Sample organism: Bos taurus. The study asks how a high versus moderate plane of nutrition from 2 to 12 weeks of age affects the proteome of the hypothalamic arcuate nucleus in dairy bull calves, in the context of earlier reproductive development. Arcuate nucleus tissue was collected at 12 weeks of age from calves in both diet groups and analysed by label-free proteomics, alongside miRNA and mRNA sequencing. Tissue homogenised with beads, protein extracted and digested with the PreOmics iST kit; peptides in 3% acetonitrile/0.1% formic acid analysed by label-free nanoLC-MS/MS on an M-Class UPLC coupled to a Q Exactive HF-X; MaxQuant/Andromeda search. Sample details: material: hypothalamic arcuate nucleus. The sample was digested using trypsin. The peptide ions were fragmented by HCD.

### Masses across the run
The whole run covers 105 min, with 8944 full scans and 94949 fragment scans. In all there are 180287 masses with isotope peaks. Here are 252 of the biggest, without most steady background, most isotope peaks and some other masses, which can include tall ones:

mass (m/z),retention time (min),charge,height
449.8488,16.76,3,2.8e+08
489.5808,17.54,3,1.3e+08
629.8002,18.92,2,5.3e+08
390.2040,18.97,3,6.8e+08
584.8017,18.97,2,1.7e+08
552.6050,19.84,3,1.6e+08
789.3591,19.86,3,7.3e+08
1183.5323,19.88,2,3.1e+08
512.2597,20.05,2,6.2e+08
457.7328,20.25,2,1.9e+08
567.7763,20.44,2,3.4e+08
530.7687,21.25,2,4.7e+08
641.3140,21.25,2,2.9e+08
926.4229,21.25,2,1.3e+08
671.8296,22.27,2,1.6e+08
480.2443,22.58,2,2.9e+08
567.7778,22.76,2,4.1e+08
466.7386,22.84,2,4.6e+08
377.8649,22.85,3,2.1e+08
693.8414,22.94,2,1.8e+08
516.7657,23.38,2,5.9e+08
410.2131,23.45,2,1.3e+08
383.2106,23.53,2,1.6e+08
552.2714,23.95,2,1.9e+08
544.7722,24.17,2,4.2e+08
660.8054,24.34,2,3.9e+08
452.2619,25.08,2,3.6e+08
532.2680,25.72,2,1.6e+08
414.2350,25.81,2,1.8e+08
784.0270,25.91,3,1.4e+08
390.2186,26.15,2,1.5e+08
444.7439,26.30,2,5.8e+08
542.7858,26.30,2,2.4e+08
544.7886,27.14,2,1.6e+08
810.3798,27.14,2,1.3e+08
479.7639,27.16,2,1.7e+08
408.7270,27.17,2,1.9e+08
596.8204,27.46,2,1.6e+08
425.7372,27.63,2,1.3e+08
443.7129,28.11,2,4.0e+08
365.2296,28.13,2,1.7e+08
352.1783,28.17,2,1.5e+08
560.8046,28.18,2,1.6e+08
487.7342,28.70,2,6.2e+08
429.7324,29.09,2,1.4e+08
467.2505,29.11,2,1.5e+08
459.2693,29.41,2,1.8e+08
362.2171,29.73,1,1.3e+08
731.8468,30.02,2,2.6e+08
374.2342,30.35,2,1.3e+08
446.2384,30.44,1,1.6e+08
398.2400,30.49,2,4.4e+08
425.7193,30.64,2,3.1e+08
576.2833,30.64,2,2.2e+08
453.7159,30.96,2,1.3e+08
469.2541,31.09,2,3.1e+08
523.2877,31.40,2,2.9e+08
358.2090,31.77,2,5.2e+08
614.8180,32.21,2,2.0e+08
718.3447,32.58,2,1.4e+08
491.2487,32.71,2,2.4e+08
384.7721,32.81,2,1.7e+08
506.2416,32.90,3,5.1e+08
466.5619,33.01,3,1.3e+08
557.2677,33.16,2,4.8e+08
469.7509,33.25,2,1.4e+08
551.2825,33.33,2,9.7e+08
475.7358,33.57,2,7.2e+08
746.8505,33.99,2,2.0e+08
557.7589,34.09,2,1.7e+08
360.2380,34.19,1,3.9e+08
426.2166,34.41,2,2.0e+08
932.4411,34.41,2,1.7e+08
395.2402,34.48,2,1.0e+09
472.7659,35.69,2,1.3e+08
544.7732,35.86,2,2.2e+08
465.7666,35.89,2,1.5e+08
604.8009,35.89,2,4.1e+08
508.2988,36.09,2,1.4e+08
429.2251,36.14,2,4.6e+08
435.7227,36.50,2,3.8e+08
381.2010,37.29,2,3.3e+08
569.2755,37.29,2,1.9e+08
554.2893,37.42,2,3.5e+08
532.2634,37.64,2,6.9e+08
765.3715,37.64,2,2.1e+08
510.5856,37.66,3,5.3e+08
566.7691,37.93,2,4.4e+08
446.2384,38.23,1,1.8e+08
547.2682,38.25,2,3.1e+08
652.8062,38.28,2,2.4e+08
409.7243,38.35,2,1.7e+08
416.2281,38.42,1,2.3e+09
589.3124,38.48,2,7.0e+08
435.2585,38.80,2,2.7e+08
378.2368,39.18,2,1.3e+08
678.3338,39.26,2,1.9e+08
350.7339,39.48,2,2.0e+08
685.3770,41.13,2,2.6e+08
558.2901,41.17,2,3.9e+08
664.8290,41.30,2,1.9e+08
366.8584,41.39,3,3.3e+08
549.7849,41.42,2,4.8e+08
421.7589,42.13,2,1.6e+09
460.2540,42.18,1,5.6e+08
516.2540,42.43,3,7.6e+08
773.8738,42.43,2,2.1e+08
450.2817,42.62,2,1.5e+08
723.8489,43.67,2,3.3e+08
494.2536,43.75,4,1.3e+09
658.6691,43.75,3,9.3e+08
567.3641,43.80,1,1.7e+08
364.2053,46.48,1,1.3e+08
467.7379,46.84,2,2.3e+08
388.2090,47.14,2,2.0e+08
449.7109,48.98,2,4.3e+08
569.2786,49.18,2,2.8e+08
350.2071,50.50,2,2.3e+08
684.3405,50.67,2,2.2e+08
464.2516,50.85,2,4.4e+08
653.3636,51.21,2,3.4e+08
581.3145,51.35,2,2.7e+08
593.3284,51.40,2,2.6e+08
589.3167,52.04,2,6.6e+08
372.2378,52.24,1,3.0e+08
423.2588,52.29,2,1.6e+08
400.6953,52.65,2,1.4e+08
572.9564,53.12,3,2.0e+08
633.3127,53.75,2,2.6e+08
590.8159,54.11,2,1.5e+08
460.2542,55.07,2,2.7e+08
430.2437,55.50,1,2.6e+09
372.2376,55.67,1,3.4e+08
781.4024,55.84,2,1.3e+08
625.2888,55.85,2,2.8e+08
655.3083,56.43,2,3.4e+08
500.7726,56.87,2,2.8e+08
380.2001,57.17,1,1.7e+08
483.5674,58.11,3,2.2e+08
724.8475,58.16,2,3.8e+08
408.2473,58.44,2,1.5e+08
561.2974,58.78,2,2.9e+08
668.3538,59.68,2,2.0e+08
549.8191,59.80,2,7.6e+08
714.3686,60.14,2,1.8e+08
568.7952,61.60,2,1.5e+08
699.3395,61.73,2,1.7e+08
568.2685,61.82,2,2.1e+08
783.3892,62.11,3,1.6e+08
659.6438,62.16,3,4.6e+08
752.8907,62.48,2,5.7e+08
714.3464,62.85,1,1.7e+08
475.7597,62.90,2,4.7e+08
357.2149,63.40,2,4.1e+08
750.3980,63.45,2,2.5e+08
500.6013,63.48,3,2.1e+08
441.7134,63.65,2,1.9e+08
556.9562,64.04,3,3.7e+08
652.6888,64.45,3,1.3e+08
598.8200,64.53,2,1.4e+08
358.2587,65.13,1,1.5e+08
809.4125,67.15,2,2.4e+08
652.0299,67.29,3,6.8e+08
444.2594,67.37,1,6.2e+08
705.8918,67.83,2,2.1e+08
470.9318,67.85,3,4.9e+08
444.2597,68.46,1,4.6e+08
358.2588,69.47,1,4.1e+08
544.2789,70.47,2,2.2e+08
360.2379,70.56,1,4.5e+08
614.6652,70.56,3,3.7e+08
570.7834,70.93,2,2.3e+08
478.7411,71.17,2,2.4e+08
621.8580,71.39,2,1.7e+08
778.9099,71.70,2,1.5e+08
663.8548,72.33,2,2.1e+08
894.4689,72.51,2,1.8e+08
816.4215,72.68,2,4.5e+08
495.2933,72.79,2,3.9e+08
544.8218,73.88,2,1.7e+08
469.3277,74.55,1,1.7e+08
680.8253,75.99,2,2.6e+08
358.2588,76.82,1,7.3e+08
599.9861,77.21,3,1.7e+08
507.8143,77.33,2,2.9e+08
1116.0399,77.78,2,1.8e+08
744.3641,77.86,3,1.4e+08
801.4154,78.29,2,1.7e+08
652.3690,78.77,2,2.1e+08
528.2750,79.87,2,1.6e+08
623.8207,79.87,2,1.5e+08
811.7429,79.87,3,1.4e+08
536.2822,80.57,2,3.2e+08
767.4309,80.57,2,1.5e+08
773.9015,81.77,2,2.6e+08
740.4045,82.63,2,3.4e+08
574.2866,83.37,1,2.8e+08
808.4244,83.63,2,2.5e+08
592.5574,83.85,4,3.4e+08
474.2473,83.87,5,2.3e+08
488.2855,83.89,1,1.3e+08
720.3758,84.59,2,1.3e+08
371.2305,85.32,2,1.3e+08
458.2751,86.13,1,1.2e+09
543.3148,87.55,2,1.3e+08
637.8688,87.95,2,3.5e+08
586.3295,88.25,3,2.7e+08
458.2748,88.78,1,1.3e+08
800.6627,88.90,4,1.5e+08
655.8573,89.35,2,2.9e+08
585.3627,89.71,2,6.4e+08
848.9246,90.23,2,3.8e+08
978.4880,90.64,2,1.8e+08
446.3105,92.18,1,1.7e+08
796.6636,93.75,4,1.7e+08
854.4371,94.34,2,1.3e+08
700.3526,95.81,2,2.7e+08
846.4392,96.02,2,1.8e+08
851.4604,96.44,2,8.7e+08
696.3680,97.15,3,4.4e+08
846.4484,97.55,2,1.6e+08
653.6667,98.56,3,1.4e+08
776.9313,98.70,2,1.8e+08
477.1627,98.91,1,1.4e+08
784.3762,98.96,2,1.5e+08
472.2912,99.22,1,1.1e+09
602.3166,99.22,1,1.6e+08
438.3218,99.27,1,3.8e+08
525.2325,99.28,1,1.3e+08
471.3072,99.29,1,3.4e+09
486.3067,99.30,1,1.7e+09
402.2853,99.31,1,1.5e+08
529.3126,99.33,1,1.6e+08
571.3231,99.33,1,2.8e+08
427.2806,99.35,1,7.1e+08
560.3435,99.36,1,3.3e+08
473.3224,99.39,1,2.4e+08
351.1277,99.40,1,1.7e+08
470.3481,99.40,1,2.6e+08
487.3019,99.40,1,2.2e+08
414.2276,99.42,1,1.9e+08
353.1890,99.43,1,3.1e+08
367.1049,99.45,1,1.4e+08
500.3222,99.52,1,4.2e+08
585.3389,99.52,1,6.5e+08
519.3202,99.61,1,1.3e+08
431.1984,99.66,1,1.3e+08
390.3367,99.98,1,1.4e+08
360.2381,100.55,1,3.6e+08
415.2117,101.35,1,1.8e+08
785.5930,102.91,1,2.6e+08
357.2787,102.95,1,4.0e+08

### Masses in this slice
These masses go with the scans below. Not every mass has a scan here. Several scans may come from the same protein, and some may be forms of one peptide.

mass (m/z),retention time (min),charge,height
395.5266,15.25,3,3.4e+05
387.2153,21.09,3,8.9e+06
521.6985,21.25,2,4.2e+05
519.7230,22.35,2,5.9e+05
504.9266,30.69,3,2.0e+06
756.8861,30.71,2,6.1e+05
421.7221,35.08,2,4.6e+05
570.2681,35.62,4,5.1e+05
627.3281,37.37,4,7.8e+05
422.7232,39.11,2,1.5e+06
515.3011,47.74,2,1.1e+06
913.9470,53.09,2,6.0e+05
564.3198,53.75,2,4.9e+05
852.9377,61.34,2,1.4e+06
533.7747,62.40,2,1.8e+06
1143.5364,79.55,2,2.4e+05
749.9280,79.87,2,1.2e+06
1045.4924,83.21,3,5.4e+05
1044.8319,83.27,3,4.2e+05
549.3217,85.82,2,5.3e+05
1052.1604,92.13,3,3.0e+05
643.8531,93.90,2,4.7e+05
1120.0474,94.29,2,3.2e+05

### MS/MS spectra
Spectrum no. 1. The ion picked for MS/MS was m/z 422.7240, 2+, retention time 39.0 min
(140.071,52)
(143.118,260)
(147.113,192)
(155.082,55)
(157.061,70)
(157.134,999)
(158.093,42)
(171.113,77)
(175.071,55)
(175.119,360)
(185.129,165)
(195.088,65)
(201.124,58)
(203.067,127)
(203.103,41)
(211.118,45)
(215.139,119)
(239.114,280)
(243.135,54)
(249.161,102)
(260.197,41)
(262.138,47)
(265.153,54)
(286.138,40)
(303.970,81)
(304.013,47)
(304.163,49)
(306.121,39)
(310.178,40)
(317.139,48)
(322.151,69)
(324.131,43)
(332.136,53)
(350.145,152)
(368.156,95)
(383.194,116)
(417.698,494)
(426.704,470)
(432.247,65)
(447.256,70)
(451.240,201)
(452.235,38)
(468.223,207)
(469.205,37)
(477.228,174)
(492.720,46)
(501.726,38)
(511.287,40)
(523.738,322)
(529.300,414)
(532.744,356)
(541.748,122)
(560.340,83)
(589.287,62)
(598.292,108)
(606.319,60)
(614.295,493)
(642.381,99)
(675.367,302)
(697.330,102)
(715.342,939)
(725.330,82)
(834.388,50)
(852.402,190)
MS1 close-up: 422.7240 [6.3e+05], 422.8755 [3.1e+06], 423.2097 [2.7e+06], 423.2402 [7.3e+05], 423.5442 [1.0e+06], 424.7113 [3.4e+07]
Matched peaks: y1 +K at 147.11, y2 +D at 262.14, y4 +GL at 432.25, y5 +P at 529.30, y5^2+ at 265.15, y6 +L at 642.38, b2 +SD at 203.07, y5-H2O at 511.29, a2 at 175.07
Sequence: SDLPGLDK
Match confidence: fairly high

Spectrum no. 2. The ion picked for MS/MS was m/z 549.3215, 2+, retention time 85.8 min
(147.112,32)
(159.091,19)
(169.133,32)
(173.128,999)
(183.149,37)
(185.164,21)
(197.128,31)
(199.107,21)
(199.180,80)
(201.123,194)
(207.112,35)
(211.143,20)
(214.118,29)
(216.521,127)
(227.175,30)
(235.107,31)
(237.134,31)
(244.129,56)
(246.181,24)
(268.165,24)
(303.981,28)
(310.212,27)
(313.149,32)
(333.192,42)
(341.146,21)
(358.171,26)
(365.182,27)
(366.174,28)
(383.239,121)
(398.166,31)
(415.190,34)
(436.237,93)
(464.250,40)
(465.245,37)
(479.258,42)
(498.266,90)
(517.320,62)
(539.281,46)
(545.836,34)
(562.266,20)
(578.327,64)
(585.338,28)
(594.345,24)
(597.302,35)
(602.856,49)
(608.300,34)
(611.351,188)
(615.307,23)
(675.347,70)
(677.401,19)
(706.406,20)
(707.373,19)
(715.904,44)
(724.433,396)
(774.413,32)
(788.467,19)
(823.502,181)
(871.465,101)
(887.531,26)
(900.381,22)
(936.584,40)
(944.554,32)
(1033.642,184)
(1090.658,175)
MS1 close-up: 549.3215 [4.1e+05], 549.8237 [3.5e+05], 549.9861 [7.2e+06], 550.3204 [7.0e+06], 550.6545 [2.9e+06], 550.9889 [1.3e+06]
Matched peaks: y1 +K at 147.11, y2 +W at 333.19, y4 +ND at 562.27, y5 +L at 675.35, y6 +V at 774.41, y7 +P at 871.47, y7^2+ at 436.24, b2 +IL at 227.18, a2 at 199.18, imm. W at 159.09
Sequence: ILPVLNDWK
Match confidence: fairly high
Probably co-isolated: TVSGVNGPLVILDHVK/3 at m/z 549.99, with b2 at 201.12, y2 at 246.18, y3 at 383.24, y4 at 498.27, y5 at 611.35, b7 at 615.31, y6 at 724.43, y7 at 823.50, y8 at 936.58, y9 at 1033.64, y10 at 1090.66

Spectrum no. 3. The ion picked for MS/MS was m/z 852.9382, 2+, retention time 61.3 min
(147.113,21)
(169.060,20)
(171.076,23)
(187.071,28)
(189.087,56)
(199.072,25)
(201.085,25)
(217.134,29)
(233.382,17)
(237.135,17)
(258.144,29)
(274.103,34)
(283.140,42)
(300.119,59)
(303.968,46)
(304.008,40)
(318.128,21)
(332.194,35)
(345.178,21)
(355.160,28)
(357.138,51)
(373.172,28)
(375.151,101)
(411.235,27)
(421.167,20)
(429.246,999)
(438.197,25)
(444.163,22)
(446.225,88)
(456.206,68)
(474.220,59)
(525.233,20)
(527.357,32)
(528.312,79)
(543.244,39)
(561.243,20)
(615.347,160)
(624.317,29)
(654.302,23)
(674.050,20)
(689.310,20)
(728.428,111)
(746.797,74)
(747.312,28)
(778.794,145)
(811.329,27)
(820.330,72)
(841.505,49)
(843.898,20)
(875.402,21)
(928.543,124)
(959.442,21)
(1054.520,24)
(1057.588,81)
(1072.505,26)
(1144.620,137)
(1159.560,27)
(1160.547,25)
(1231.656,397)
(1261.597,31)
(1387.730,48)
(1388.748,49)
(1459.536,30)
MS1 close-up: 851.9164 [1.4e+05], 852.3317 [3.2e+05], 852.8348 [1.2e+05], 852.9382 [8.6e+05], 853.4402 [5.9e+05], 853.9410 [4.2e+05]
Matched peaks: y1 +K at 147.11, y3 +GQ at 332.19, y4 +P at 429.25, y5 +V at 528.31, y6 +S at 615.35, y7 +L at 728.43, y8 +L at 841.51, y9 +S at 928.54, y10 +E at 1057.59, y11 +S at 1144.62, y12 +S at 1231.66, y14 +GV at 1387.73, b2 +TS at 189.09, b3 +E at 318.13, b4 +G at 375.15, b5 +V at 474.22, b6 +S at 561.24, y2-NH3 at 258.14, y4-H2O at 411.24, b2-H2O at 171.08, b3-H2O at 300.12, b4-H2O at 357.14, b5-H2O at 456.21, b6-H2O at 543.24, b10-H2O at 959.44, b11-H2O at 1072.51, b12-H2O at 1159.56, a5 at 446.23, int EG-H2O at 169.06, int EG at 187.07, int SEG at 274.10, int PGQ at 283.14, int SEGV at 373.17
Sequence: TSEGVSSESLLSVPGQK
Match confidence: high

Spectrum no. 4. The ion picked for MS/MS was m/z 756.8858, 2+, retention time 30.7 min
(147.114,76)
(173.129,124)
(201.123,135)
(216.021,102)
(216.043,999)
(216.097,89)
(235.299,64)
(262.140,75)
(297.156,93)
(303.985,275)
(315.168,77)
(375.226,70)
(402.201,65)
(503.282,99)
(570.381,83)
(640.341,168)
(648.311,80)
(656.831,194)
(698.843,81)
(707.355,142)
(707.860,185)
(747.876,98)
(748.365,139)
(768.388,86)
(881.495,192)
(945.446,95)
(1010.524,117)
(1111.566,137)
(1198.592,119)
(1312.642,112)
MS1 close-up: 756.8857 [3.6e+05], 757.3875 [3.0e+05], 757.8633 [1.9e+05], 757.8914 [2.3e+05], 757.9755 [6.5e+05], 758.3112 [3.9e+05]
Matched peaks: y1 +K at 147.11, y2 +D at 262.14, y3 +L at 375.23, y4 +Q at 503.28, y5 +H at 640.34, y6 +Q at 768.39, y7 +L at 881.50, y8 +E at 1010.52, y9 +T at 1111.57, y10 +S at 1198.59, y11 +N at 1312.64, y11^2+ at 656.83, y12^2+ +T at 707.36, b2 +VT at 201.12, b3 +N at 315.17, b4 +S at 402.20, y11-NH3^2+ at 648.31, y12-NH3^2+ at 698.84, b3-H2O at 297.16, a2 at 173.13, precursor-H2O^2+ at 747.88, precursor-NH3^2+ at 748.37, int TN at 216.10, y12^2+ 13C at 707.86
Sequence: VTNSTELQHQLDK
Match confidence: high

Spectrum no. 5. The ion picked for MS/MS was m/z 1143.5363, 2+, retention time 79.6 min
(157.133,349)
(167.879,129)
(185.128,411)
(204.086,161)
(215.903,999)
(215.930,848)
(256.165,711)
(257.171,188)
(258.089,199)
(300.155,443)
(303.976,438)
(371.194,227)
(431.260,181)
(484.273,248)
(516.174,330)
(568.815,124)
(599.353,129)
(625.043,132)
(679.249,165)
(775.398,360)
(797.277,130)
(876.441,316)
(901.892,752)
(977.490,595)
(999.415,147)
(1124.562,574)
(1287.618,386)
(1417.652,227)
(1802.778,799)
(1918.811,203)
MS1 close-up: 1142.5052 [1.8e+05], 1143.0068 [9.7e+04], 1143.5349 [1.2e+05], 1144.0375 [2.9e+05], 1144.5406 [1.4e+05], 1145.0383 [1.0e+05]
Matched peaks: y4 at 431.26, y8 at 775.40, y9 +T at 876.44, y10 +T at 977.49, y11 +F at 1124.56, y12 +Y at 1287.62, y16 at 1802.78, y16^2+ at 901.89, b2 +AL at 185.13, b3 +A at 256.17, b5 +LD at 484.27, a2 at 157.13, int PC[+57.0215] at 258.09, int ALD at 300.16, int PC[+57.0215]EE at 516.17
Sequence: ALALDPC[+57.0215]EEYFTTGSAEGNIK
Match confidence: fairly high

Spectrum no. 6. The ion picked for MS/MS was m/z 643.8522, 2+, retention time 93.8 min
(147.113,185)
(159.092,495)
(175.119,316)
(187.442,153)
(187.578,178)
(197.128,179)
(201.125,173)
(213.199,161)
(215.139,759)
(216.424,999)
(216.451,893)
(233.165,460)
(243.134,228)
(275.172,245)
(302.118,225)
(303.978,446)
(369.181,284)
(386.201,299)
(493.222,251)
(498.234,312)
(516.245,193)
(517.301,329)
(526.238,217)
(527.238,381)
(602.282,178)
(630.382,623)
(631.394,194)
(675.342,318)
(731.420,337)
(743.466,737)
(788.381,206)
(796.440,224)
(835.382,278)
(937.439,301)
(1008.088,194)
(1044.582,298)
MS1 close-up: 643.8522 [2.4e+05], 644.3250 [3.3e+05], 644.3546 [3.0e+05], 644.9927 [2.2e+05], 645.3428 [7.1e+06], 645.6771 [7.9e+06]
Matched peaks: y1 +K at 147.11, y2 +Q at 275.17, y4 +LE at 517.30, y5 +L at 630.38, y6 +L at 743.47, y8 +DW at 1044.58, b2 +EI at 243.13, y3-H2O at 386.20, a2 at 215.14, imm. W at 159.09
Sequence: EIDWLLLEQK
Match confidence: high

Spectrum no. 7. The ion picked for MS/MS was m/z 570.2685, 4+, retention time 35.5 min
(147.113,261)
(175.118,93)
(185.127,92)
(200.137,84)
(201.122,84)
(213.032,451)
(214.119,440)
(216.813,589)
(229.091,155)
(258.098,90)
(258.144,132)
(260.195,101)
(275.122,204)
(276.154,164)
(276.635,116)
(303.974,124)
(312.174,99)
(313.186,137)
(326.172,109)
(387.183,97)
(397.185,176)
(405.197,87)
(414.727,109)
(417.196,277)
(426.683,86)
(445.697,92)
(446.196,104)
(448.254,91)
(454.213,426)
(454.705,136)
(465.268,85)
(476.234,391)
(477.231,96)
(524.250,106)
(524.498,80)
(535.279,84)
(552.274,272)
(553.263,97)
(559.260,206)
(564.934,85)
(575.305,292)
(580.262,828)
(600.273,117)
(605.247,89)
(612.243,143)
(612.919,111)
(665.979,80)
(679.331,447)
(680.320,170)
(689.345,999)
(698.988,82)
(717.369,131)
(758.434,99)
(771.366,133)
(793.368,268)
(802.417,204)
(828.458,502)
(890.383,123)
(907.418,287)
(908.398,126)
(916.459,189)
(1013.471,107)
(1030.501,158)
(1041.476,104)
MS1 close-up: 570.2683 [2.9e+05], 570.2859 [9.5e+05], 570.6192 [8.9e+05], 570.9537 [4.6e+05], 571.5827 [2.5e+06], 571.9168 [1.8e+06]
Matched peaks: y1 +K at 147.11, y2 +L at 260.20, y8 at 758.43, y9^2+ +H at 448.25, y11^2+ +SS at 535.28, y15^3+ at 476.23, y16^2+ +D at 771.37, b5 at 600.27, b7^2+ +HD at 426.68, b11^2+ at 605.25, b18^3+ at 612.24
Sequence: HYEAVHDAGNDSSHGGEALALK
Match confidence: fairly high
Probably co-isolated: HHAAYVNNLNVAEEK/3 at m/z 570.29, with b2 at 275.12, y2 at 276.15, y3 at 405.20, b4 at 417.20, y5 at 575.31, b5 at 580.26, b6 at 679.33, y6 at 689.35, b7 at 793.37, b8 at 907.42

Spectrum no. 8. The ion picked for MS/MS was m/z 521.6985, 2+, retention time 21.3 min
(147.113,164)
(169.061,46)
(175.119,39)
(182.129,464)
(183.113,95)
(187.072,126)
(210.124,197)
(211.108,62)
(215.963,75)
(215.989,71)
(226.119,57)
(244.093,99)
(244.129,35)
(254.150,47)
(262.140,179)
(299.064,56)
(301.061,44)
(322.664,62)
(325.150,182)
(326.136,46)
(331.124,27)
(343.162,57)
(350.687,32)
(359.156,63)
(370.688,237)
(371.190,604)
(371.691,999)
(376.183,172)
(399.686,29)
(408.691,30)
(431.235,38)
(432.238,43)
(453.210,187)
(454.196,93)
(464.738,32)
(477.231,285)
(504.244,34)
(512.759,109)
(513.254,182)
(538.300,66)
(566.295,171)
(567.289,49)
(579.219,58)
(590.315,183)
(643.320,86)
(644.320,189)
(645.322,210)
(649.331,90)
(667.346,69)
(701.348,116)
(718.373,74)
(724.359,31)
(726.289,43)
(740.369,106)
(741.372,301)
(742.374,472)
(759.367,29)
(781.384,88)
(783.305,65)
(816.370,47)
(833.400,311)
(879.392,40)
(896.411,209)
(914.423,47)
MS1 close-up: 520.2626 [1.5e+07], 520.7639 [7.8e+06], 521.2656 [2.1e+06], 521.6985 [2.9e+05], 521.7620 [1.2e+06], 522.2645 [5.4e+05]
Matched peaks: y1 +R at 175.12, y4 +DC[+57.0215]E at 579.22, y5 +F at 726.29, y6 +G at 783.31
Sequence: DGSGFDC[+57.0215]ER
Match confidence: fairly high

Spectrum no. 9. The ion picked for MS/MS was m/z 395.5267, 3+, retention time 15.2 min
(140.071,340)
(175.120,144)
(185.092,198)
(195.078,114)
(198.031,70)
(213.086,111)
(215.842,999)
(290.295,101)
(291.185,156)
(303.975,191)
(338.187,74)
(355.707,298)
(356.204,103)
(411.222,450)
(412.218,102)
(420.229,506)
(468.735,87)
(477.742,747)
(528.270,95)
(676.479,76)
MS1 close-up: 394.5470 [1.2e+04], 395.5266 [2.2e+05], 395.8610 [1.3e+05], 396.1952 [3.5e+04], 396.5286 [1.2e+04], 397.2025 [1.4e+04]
Matched peaks: y1 +R at 175.12, y4^2+ +LHR at 291.19, y5^2+ +E at 355.71, y6^2+ +E at 420.23, y7^2+ +D at 477.74, y8^2+ +T at 528.27, y6-H2O^2+ at 411.22, y7-H2O^2+ at 468.74, b2-H2O at 213.09
Sequence: ETDEELHRR
Match confidence: high

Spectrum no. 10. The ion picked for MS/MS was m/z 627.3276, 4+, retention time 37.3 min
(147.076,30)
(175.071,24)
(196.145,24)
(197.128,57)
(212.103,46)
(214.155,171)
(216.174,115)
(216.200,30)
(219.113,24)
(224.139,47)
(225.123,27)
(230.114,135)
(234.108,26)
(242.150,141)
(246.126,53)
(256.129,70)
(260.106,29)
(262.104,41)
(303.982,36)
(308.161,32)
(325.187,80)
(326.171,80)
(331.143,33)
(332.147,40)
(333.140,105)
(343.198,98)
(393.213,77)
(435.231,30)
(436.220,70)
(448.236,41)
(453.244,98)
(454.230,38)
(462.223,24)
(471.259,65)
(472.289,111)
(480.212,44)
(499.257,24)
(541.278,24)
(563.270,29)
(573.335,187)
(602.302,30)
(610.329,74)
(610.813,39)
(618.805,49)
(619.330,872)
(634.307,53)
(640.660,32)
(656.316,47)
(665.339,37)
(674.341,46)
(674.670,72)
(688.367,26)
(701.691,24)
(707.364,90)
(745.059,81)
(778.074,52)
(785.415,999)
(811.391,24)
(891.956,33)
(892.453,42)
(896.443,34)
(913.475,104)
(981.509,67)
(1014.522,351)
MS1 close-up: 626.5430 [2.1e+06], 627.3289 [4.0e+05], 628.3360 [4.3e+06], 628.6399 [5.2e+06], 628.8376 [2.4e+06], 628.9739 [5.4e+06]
Matched peaks: y11^2+ at 656.32, y15^2+ at 891.96, y16^3+ +H at 640.66, y17^3+ +T at 674.34, y18^3+ +V at 707.36, y19^3+ +L at 745.06, b2 +SS at 175.07, b21^3+ at 778.07, y9-H2O^2+ at 541.28, b3-H2O at 256.13, a2 at 147.08, y17^3+ 13C at 674.67, y15^2+ 13C at 892.45
Sequence: SSVLVTHTELKPDQTTTHEVQR
Match confidence: medium
Also possible: IQTQMDVVNAFQSGSSIQGALRR [very low]

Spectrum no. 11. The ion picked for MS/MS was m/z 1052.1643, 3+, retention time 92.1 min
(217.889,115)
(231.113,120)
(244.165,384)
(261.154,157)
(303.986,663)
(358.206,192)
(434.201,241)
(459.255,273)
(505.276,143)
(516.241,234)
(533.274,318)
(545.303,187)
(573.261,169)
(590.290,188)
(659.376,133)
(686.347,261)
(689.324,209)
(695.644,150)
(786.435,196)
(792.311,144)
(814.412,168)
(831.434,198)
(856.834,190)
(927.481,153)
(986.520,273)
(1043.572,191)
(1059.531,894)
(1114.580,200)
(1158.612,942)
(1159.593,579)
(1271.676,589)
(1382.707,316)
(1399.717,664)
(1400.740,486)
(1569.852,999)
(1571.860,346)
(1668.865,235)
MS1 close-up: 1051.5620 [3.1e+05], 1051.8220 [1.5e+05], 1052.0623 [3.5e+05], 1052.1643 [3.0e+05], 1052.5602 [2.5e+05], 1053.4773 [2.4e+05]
Matched peaks: y2 +NK at 261.15, y5 +GNI at 545.30, y7 +IQ at 786.44, y9 +AE at 986.52, y10 +Q at 1114.58, b13^2+ at 792.31, b14^2+ +E at 856.83
Sequence: SNC[+57.0215]ISEEERDAYEELLTQAEIQGNINK via the M+1 peak
Match confidence: fairly high

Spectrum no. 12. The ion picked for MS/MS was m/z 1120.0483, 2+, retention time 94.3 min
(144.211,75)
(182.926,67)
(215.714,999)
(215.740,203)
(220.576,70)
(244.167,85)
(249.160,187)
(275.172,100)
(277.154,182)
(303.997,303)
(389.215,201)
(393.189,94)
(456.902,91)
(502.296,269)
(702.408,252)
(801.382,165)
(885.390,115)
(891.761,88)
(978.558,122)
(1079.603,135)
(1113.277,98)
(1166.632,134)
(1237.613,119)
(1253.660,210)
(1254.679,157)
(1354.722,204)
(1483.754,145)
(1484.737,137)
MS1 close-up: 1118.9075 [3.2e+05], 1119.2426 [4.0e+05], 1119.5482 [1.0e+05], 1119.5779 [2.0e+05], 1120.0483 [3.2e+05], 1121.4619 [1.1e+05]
Matched peaks: y2 +QK at 275.17, y3 +N at 389.22, y4 +L at 502.30, y6 +SI at 702.41, y8 +YL at 978.56, y9 +T at 1079.60, y10 +S at 1166.63, y11 +S at 1253.66, y12 +T at 1354.72, y13 +E at 1483.75, b2 +LY at 277.15, a2 at 249.16
Sequence: LYESDFETSSTYLSILNQK via the M+1 peak
Match confidence: high

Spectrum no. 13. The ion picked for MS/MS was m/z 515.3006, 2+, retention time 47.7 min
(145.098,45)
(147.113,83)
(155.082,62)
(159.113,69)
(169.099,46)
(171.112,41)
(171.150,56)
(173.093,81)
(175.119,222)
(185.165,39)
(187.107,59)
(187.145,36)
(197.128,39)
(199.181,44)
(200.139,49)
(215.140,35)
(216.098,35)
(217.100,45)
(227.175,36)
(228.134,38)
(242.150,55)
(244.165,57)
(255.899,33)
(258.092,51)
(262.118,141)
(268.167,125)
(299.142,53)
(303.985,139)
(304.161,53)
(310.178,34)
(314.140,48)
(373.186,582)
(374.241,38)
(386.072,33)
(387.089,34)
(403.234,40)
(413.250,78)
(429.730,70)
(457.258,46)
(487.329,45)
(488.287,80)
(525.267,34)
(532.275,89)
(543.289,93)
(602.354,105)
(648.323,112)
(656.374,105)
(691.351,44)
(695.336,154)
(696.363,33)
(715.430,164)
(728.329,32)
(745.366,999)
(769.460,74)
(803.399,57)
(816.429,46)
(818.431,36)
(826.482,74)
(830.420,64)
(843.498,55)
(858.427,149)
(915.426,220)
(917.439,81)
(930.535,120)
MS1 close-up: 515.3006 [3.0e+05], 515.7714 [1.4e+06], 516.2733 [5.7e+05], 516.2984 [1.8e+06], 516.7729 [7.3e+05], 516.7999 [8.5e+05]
Matched peaks: y1 +K at 147.11, y3 +QV at 374.24, y4 +I at 487.33, y4^2+ at 244.17, y5 +D at 602.35, y6 +L at 715.43, y7 +Q at 843.50, y8 +S at 930.54, b2 +VS at 187.11, b6 at 656.37, y7-NH3 at 826.48, y7-H2O^2+ at 413.25, y8-NH3^2+ at 457.26, b2-H2O at 169.10, b5-H2O at 525.27, a2 at 159.11
Sequence: VSQLDIQVK
Match confidence: high

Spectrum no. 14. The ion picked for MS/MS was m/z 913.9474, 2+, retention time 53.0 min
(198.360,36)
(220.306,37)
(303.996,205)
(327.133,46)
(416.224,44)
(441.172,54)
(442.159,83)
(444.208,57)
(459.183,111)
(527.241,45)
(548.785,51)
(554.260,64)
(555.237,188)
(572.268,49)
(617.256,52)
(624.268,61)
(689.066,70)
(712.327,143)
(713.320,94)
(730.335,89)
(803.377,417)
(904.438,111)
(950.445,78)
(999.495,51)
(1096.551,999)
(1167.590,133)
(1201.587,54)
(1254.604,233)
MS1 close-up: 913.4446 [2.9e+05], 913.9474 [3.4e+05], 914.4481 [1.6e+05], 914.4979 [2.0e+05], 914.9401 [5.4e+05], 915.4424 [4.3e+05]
Matched peaks: y7 at 803.38, y9 +PV at 999.50, y10 +P at 1096.55, y10^2+ at 548.79, y11 +A at 1167.59, b4 at 459.18, b5 +I at 572.27, b7 +SA at 730.34, b3-H2O at 327.13, b4-H2O at 441.17, b4-NH3 at 442.16, b5-H2O at 554.26, b5-NH3 at 555.24, b7-H2O at 712.33, precursor-H2O^2+ at 904.44, int SENI at 444.21
Sequence: QSENISAPPVPSEDIDK via the M+1 peak
Match confidence: fairly high

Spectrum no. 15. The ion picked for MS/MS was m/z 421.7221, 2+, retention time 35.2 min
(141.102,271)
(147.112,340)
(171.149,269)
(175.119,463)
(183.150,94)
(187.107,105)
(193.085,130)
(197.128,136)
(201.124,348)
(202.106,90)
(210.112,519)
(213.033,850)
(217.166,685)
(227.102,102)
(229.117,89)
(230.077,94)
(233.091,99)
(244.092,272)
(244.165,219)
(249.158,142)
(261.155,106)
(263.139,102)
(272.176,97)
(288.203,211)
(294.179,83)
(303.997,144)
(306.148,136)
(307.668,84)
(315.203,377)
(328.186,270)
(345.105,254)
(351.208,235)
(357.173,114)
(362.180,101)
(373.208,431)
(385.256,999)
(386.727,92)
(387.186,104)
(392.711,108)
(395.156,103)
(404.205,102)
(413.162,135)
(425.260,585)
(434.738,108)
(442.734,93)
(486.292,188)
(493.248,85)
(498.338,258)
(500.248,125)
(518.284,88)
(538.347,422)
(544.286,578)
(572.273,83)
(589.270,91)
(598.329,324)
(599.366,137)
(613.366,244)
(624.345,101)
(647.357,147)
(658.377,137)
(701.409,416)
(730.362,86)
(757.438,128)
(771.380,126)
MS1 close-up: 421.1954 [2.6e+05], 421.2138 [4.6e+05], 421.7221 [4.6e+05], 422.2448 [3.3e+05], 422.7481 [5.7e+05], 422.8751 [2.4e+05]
Matched peaks: y1 +R at 175.12, y2 +I at 288.20, y3 +P at 385.26, y4 +I at 498.34, y5 +D at 613.37, b2 +DN at 230.08, b3 +D at 345.11
Sequence: DNDIPIR
Match confidence: high

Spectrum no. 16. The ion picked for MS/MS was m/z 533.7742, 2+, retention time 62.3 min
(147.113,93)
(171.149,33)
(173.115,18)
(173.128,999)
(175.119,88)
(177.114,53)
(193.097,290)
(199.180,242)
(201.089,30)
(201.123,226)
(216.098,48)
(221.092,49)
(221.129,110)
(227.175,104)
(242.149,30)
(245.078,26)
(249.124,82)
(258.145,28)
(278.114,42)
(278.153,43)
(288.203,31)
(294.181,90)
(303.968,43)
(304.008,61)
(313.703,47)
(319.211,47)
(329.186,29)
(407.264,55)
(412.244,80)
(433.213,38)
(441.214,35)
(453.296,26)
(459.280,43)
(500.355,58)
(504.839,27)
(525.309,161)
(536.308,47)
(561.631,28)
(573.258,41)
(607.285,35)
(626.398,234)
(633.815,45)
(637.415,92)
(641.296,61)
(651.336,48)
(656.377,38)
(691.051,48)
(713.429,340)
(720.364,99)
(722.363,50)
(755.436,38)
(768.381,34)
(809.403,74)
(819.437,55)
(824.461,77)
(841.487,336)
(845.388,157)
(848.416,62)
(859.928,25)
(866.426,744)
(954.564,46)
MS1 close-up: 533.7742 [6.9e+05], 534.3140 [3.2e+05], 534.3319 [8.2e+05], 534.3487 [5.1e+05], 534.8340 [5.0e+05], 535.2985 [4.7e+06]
Matched peaks: y1 +K at 147.11, y2 +F at 294.18, y3 +L at 407.26, y4 +E at 536.31, y5 +D at 651.34, y7 +SA at 809.40, y8 +G at 866.43, b2 +SL at 201.12, b3 +G at 258.15, y8-H2O at 848.42, a2 at 173.13, int GSA at 216.10
Sequence: SLGSADELFK
Match confidence: high
Probably co-isolated: GYGFAEYMK/2 at m/z 533.24, with b2 at 221.09, b3 at 278.11, y2 at 278.15, y3 at 441.21, y5 at 641.30, y7 at 845.39

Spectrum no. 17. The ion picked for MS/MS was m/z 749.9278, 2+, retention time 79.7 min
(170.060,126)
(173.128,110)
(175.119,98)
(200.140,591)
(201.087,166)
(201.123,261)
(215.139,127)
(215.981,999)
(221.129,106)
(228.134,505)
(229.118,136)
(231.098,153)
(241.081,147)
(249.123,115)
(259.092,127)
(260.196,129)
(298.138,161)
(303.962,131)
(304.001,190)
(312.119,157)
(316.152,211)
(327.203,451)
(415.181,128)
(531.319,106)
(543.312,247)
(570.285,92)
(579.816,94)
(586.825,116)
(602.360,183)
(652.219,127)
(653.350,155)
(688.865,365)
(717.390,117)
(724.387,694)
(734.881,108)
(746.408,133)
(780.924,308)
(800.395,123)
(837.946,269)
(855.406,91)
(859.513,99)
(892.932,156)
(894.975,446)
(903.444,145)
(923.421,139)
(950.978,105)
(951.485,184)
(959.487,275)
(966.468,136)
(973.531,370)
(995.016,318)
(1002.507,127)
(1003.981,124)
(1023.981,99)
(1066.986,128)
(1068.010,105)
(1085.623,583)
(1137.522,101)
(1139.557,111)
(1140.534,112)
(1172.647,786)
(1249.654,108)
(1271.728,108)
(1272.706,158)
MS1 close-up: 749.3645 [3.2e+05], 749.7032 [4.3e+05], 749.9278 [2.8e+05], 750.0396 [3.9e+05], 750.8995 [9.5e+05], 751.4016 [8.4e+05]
Matched peaks: y2 +LK at 260.20, y9 at 859.51, y11 +PE at 1085.62, y11^2+ at 543.31, y12 +S at 1172.65, y12^2+ at 586.83, y13 +V at 1271.73, b2 +NL at 228.13, b3 +V at 327.20, a2 at 200.14
Sequence: NLVSPEGTLATVGLK
Match confidence: fairly high

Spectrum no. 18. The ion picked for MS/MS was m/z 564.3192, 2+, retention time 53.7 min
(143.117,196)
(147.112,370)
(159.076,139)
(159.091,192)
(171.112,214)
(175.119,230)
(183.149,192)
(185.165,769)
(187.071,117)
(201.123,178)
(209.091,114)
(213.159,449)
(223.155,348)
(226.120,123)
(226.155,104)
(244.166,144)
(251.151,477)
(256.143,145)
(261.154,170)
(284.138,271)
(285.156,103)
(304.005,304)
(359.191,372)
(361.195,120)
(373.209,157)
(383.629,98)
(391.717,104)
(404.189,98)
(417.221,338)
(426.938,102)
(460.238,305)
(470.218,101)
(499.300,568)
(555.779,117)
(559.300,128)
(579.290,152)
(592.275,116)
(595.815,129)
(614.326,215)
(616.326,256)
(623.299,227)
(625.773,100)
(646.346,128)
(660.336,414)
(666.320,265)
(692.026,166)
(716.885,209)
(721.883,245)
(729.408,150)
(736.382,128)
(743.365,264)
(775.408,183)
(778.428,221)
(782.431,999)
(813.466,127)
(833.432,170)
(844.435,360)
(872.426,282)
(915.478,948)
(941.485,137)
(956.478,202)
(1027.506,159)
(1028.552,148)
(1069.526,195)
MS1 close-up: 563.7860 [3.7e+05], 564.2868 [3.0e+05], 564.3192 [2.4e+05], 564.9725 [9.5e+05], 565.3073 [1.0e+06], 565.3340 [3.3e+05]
Matched peaks: y1 +K at 147.11, y3 +PD at 359.19, y4 +T at 460.24, y5 +V at 559.30, y6 +G at 616.33, y7 +L at 729.41, y8 +D at 844.44, y9 +A at 915.48, y10 +L at 1028.55, b2 +VL at 213.16, a2 at 185.17
Sequence: VLADLGVTPDK
Match confidence: high
Probably co-isolated: VANVELYYR/2 at m/z 563.80, with b2 at 171.11, y1 at 175.12, b3 at 285.16, y4 at 614.33, y5 at 743.37, y7 at 956.48

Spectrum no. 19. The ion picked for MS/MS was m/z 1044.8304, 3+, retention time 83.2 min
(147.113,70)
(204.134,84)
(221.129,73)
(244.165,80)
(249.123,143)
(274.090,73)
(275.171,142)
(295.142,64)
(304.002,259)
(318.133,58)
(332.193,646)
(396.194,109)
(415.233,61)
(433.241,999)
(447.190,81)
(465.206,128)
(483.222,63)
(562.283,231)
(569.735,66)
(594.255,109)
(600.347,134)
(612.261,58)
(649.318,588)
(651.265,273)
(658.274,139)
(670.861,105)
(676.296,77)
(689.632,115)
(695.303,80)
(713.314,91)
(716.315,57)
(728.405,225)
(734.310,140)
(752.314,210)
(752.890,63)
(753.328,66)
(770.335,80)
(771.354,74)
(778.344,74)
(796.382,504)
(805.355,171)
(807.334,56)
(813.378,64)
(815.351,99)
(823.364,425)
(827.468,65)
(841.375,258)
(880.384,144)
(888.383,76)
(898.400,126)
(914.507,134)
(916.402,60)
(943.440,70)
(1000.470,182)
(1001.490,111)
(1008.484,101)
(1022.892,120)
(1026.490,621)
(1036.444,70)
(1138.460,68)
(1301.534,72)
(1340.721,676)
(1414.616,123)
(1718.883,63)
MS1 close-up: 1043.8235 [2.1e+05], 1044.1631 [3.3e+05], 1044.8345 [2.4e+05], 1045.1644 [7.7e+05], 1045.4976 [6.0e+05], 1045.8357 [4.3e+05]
Matched peaks: y6 at 600.35, y8 +GA at 728.41, y9 +V at 827.47, y10 +S at 914.51, y14 at 1340.72, y14^2+ at 670.86, y17 +NTY at 1718.88, b10 at 1138.46, b10^2+ at 569.74, b11 +Y at 1301.53, b11^2+ at 651.27, b12 +I at 1414.62, b14^2+ +NT at 815.35, b15-NH3^2+ at 888.38
Sequence: M[+15.9949]DHFEGPPPNYINTYPTDLSVGAGPASLR
Match confidence: fairly high

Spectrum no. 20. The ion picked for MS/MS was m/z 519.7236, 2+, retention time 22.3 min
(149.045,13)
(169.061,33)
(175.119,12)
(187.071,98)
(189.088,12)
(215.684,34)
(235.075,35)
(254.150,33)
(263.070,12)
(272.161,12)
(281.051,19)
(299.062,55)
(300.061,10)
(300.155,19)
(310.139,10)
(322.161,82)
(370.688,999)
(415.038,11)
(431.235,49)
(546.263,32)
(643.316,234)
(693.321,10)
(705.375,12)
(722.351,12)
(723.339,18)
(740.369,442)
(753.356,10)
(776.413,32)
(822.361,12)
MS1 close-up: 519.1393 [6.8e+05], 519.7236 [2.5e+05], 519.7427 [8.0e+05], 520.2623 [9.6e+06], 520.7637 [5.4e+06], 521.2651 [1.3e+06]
Matched peaks: y6 at 693.32, y7 +E at 822.36, a2 at 189.09
Sequence: DTEDGSTWK
Match confidence: fairly high
Probably co-isolated: EGIPPDQQR/2 at m/z 520.26, with y1 at 175.12, b2 at 187.07, b3 at 300.16, y3 at 431.24, y4 at 546.26, y5 at 643.32, y6 at 740.37

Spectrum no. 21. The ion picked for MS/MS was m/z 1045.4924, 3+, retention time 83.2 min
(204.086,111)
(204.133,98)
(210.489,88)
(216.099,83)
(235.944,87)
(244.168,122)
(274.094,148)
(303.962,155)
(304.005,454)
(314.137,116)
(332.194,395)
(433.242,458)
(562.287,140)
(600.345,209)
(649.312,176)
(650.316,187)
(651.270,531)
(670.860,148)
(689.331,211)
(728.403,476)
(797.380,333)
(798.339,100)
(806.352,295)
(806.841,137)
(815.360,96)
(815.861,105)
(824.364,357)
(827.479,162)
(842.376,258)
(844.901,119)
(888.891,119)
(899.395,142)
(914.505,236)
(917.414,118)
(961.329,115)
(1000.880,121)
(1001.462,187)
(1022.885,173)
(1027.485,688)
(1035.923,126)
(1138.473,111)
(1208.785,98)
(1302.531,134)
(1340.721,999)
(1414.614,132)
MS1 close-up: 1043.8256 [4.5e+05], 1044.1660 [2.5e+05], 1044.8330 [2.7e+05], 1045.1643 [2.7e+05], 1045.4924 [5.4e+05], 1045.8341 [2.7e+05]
Matched peaks: y6 at 600.35, y8 +GA at 728.40, y9 +V at 827.48, y10 +S at 914.51, y14 at 1340.72, y14^2+ at 670.86, b10 at 1138.47, b11^2+ +Y at 651.27, b12 +I at 1414.61, b14^2+ +N[+0.9840]T at 815.86, b14-H2O^2+ at 806.84, int PTD at 314.14
Sequence: M[+15.9949]DHFEGPPPNYIN[+0.9840]TYPTDLSVGAGPASLR via the M+1 peak
Match confidence: medium
Also possible: M[+15.9949]DHFEGPPPNYINTYPTDLSVGAGPASLR via the M+2 peak [very low]

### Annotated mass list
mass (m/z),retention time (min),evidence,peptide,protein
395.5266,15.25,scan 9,ETDEELHRR,NHERF2
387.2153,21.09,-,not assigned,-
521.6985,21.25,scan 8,DGSGFDC[+57.0215]ER,DMXL2
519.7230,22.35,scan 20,DTEDGSTWK,NHERF2
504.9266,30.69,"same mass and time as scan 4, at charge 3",VTNSTELQHQLDK,EEA1
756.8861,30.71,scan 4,VTNSTELQHQLDK,EEA1
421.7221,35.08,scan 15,DNDIPIR,CDH4
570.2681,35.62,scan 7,HYEAVHDAGNDSSHGGEALALK,EEA1
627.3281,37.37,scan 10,SSVLVTHTELKPDQTTTHEVQR (uncertain),"DMXL2, if the peptide is right"
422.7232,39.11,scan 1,SDLPGLDK,NHERF2
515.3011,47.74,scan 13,VSQLDIQVK,EEA1
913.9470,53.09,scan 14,QSENISAPPVPSEDIDK via the M+1 peak,DMXL2
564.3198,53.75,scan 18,VLADLGVTPDK,PRKCE
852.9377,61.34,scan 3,TSEGVSSESLLSVPGQK,DMXL2
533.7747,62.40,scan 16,SLGSADELFK,EEA1
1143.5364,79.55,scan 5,ALALDPC[+57.0215]EEYFTTGSAEGNIK,DMXL2
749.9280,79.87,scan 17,NLVSPEGTLATVGLK,DMXL2
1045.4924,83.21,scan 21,M[+15.9949]DHFEGPPPNYIN[+0.9840]TYPTDLSVGAGPASLR via the M+1 peak (uncertain),"DMXL2, if the peptide is right"
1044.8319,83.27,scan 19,M[+15.9949]DHFEGPPPNYINTYPTDLSVGAGPASLR,DMXL2
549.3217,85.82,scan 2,ILPVLNDWK,DMXL2
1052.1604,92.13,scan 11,SNC[+57.0215]ISEEERDAYEELLTQAEIQGNINK via the M+1 peak,IQGAP2
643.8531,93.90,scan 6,EIDWLLLEQK,PRKCE
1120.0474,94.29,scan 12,LYESDFETSSTYLSILNQK via the M+1 peak,DMXL2

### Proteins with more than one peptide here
- Scans 1, 9 and 20: 3 peptides of Na(+)/H(+) exchange regulatory cofactor NHE-RF (NHERF2, G3N1L5). These scans cover residues 91-99 and 275-291 of its 337 residues.
- Scans 2, 3, 5, 8, 12, 14, 17 and 19: 8 peptides of Dmx like 2 (DMXL2, A0A3Q1M0S3). These scans cover residues 153-161, 924-940, 1756-1774, 1781-1789, 1853-1867, 2397-2413, 2561-2589 and 2947-2967 of its 3036 residues. Scans 10 and 21 may belong here too.
- Scans 4, 7, 13 and 16: 4 peptides of Early endosome antigen 1 (EEA1, A0AAA9T7M1). These scans cover residues 105-136, 528-540 and 692-700 of its 1466 residues.
- Scans 6 and 18: 2 peptides of Protein kinase C epsilon type (PRKCE, F1MDC9). These scans cover residues 302-312 and 670-679 of its 737 residues.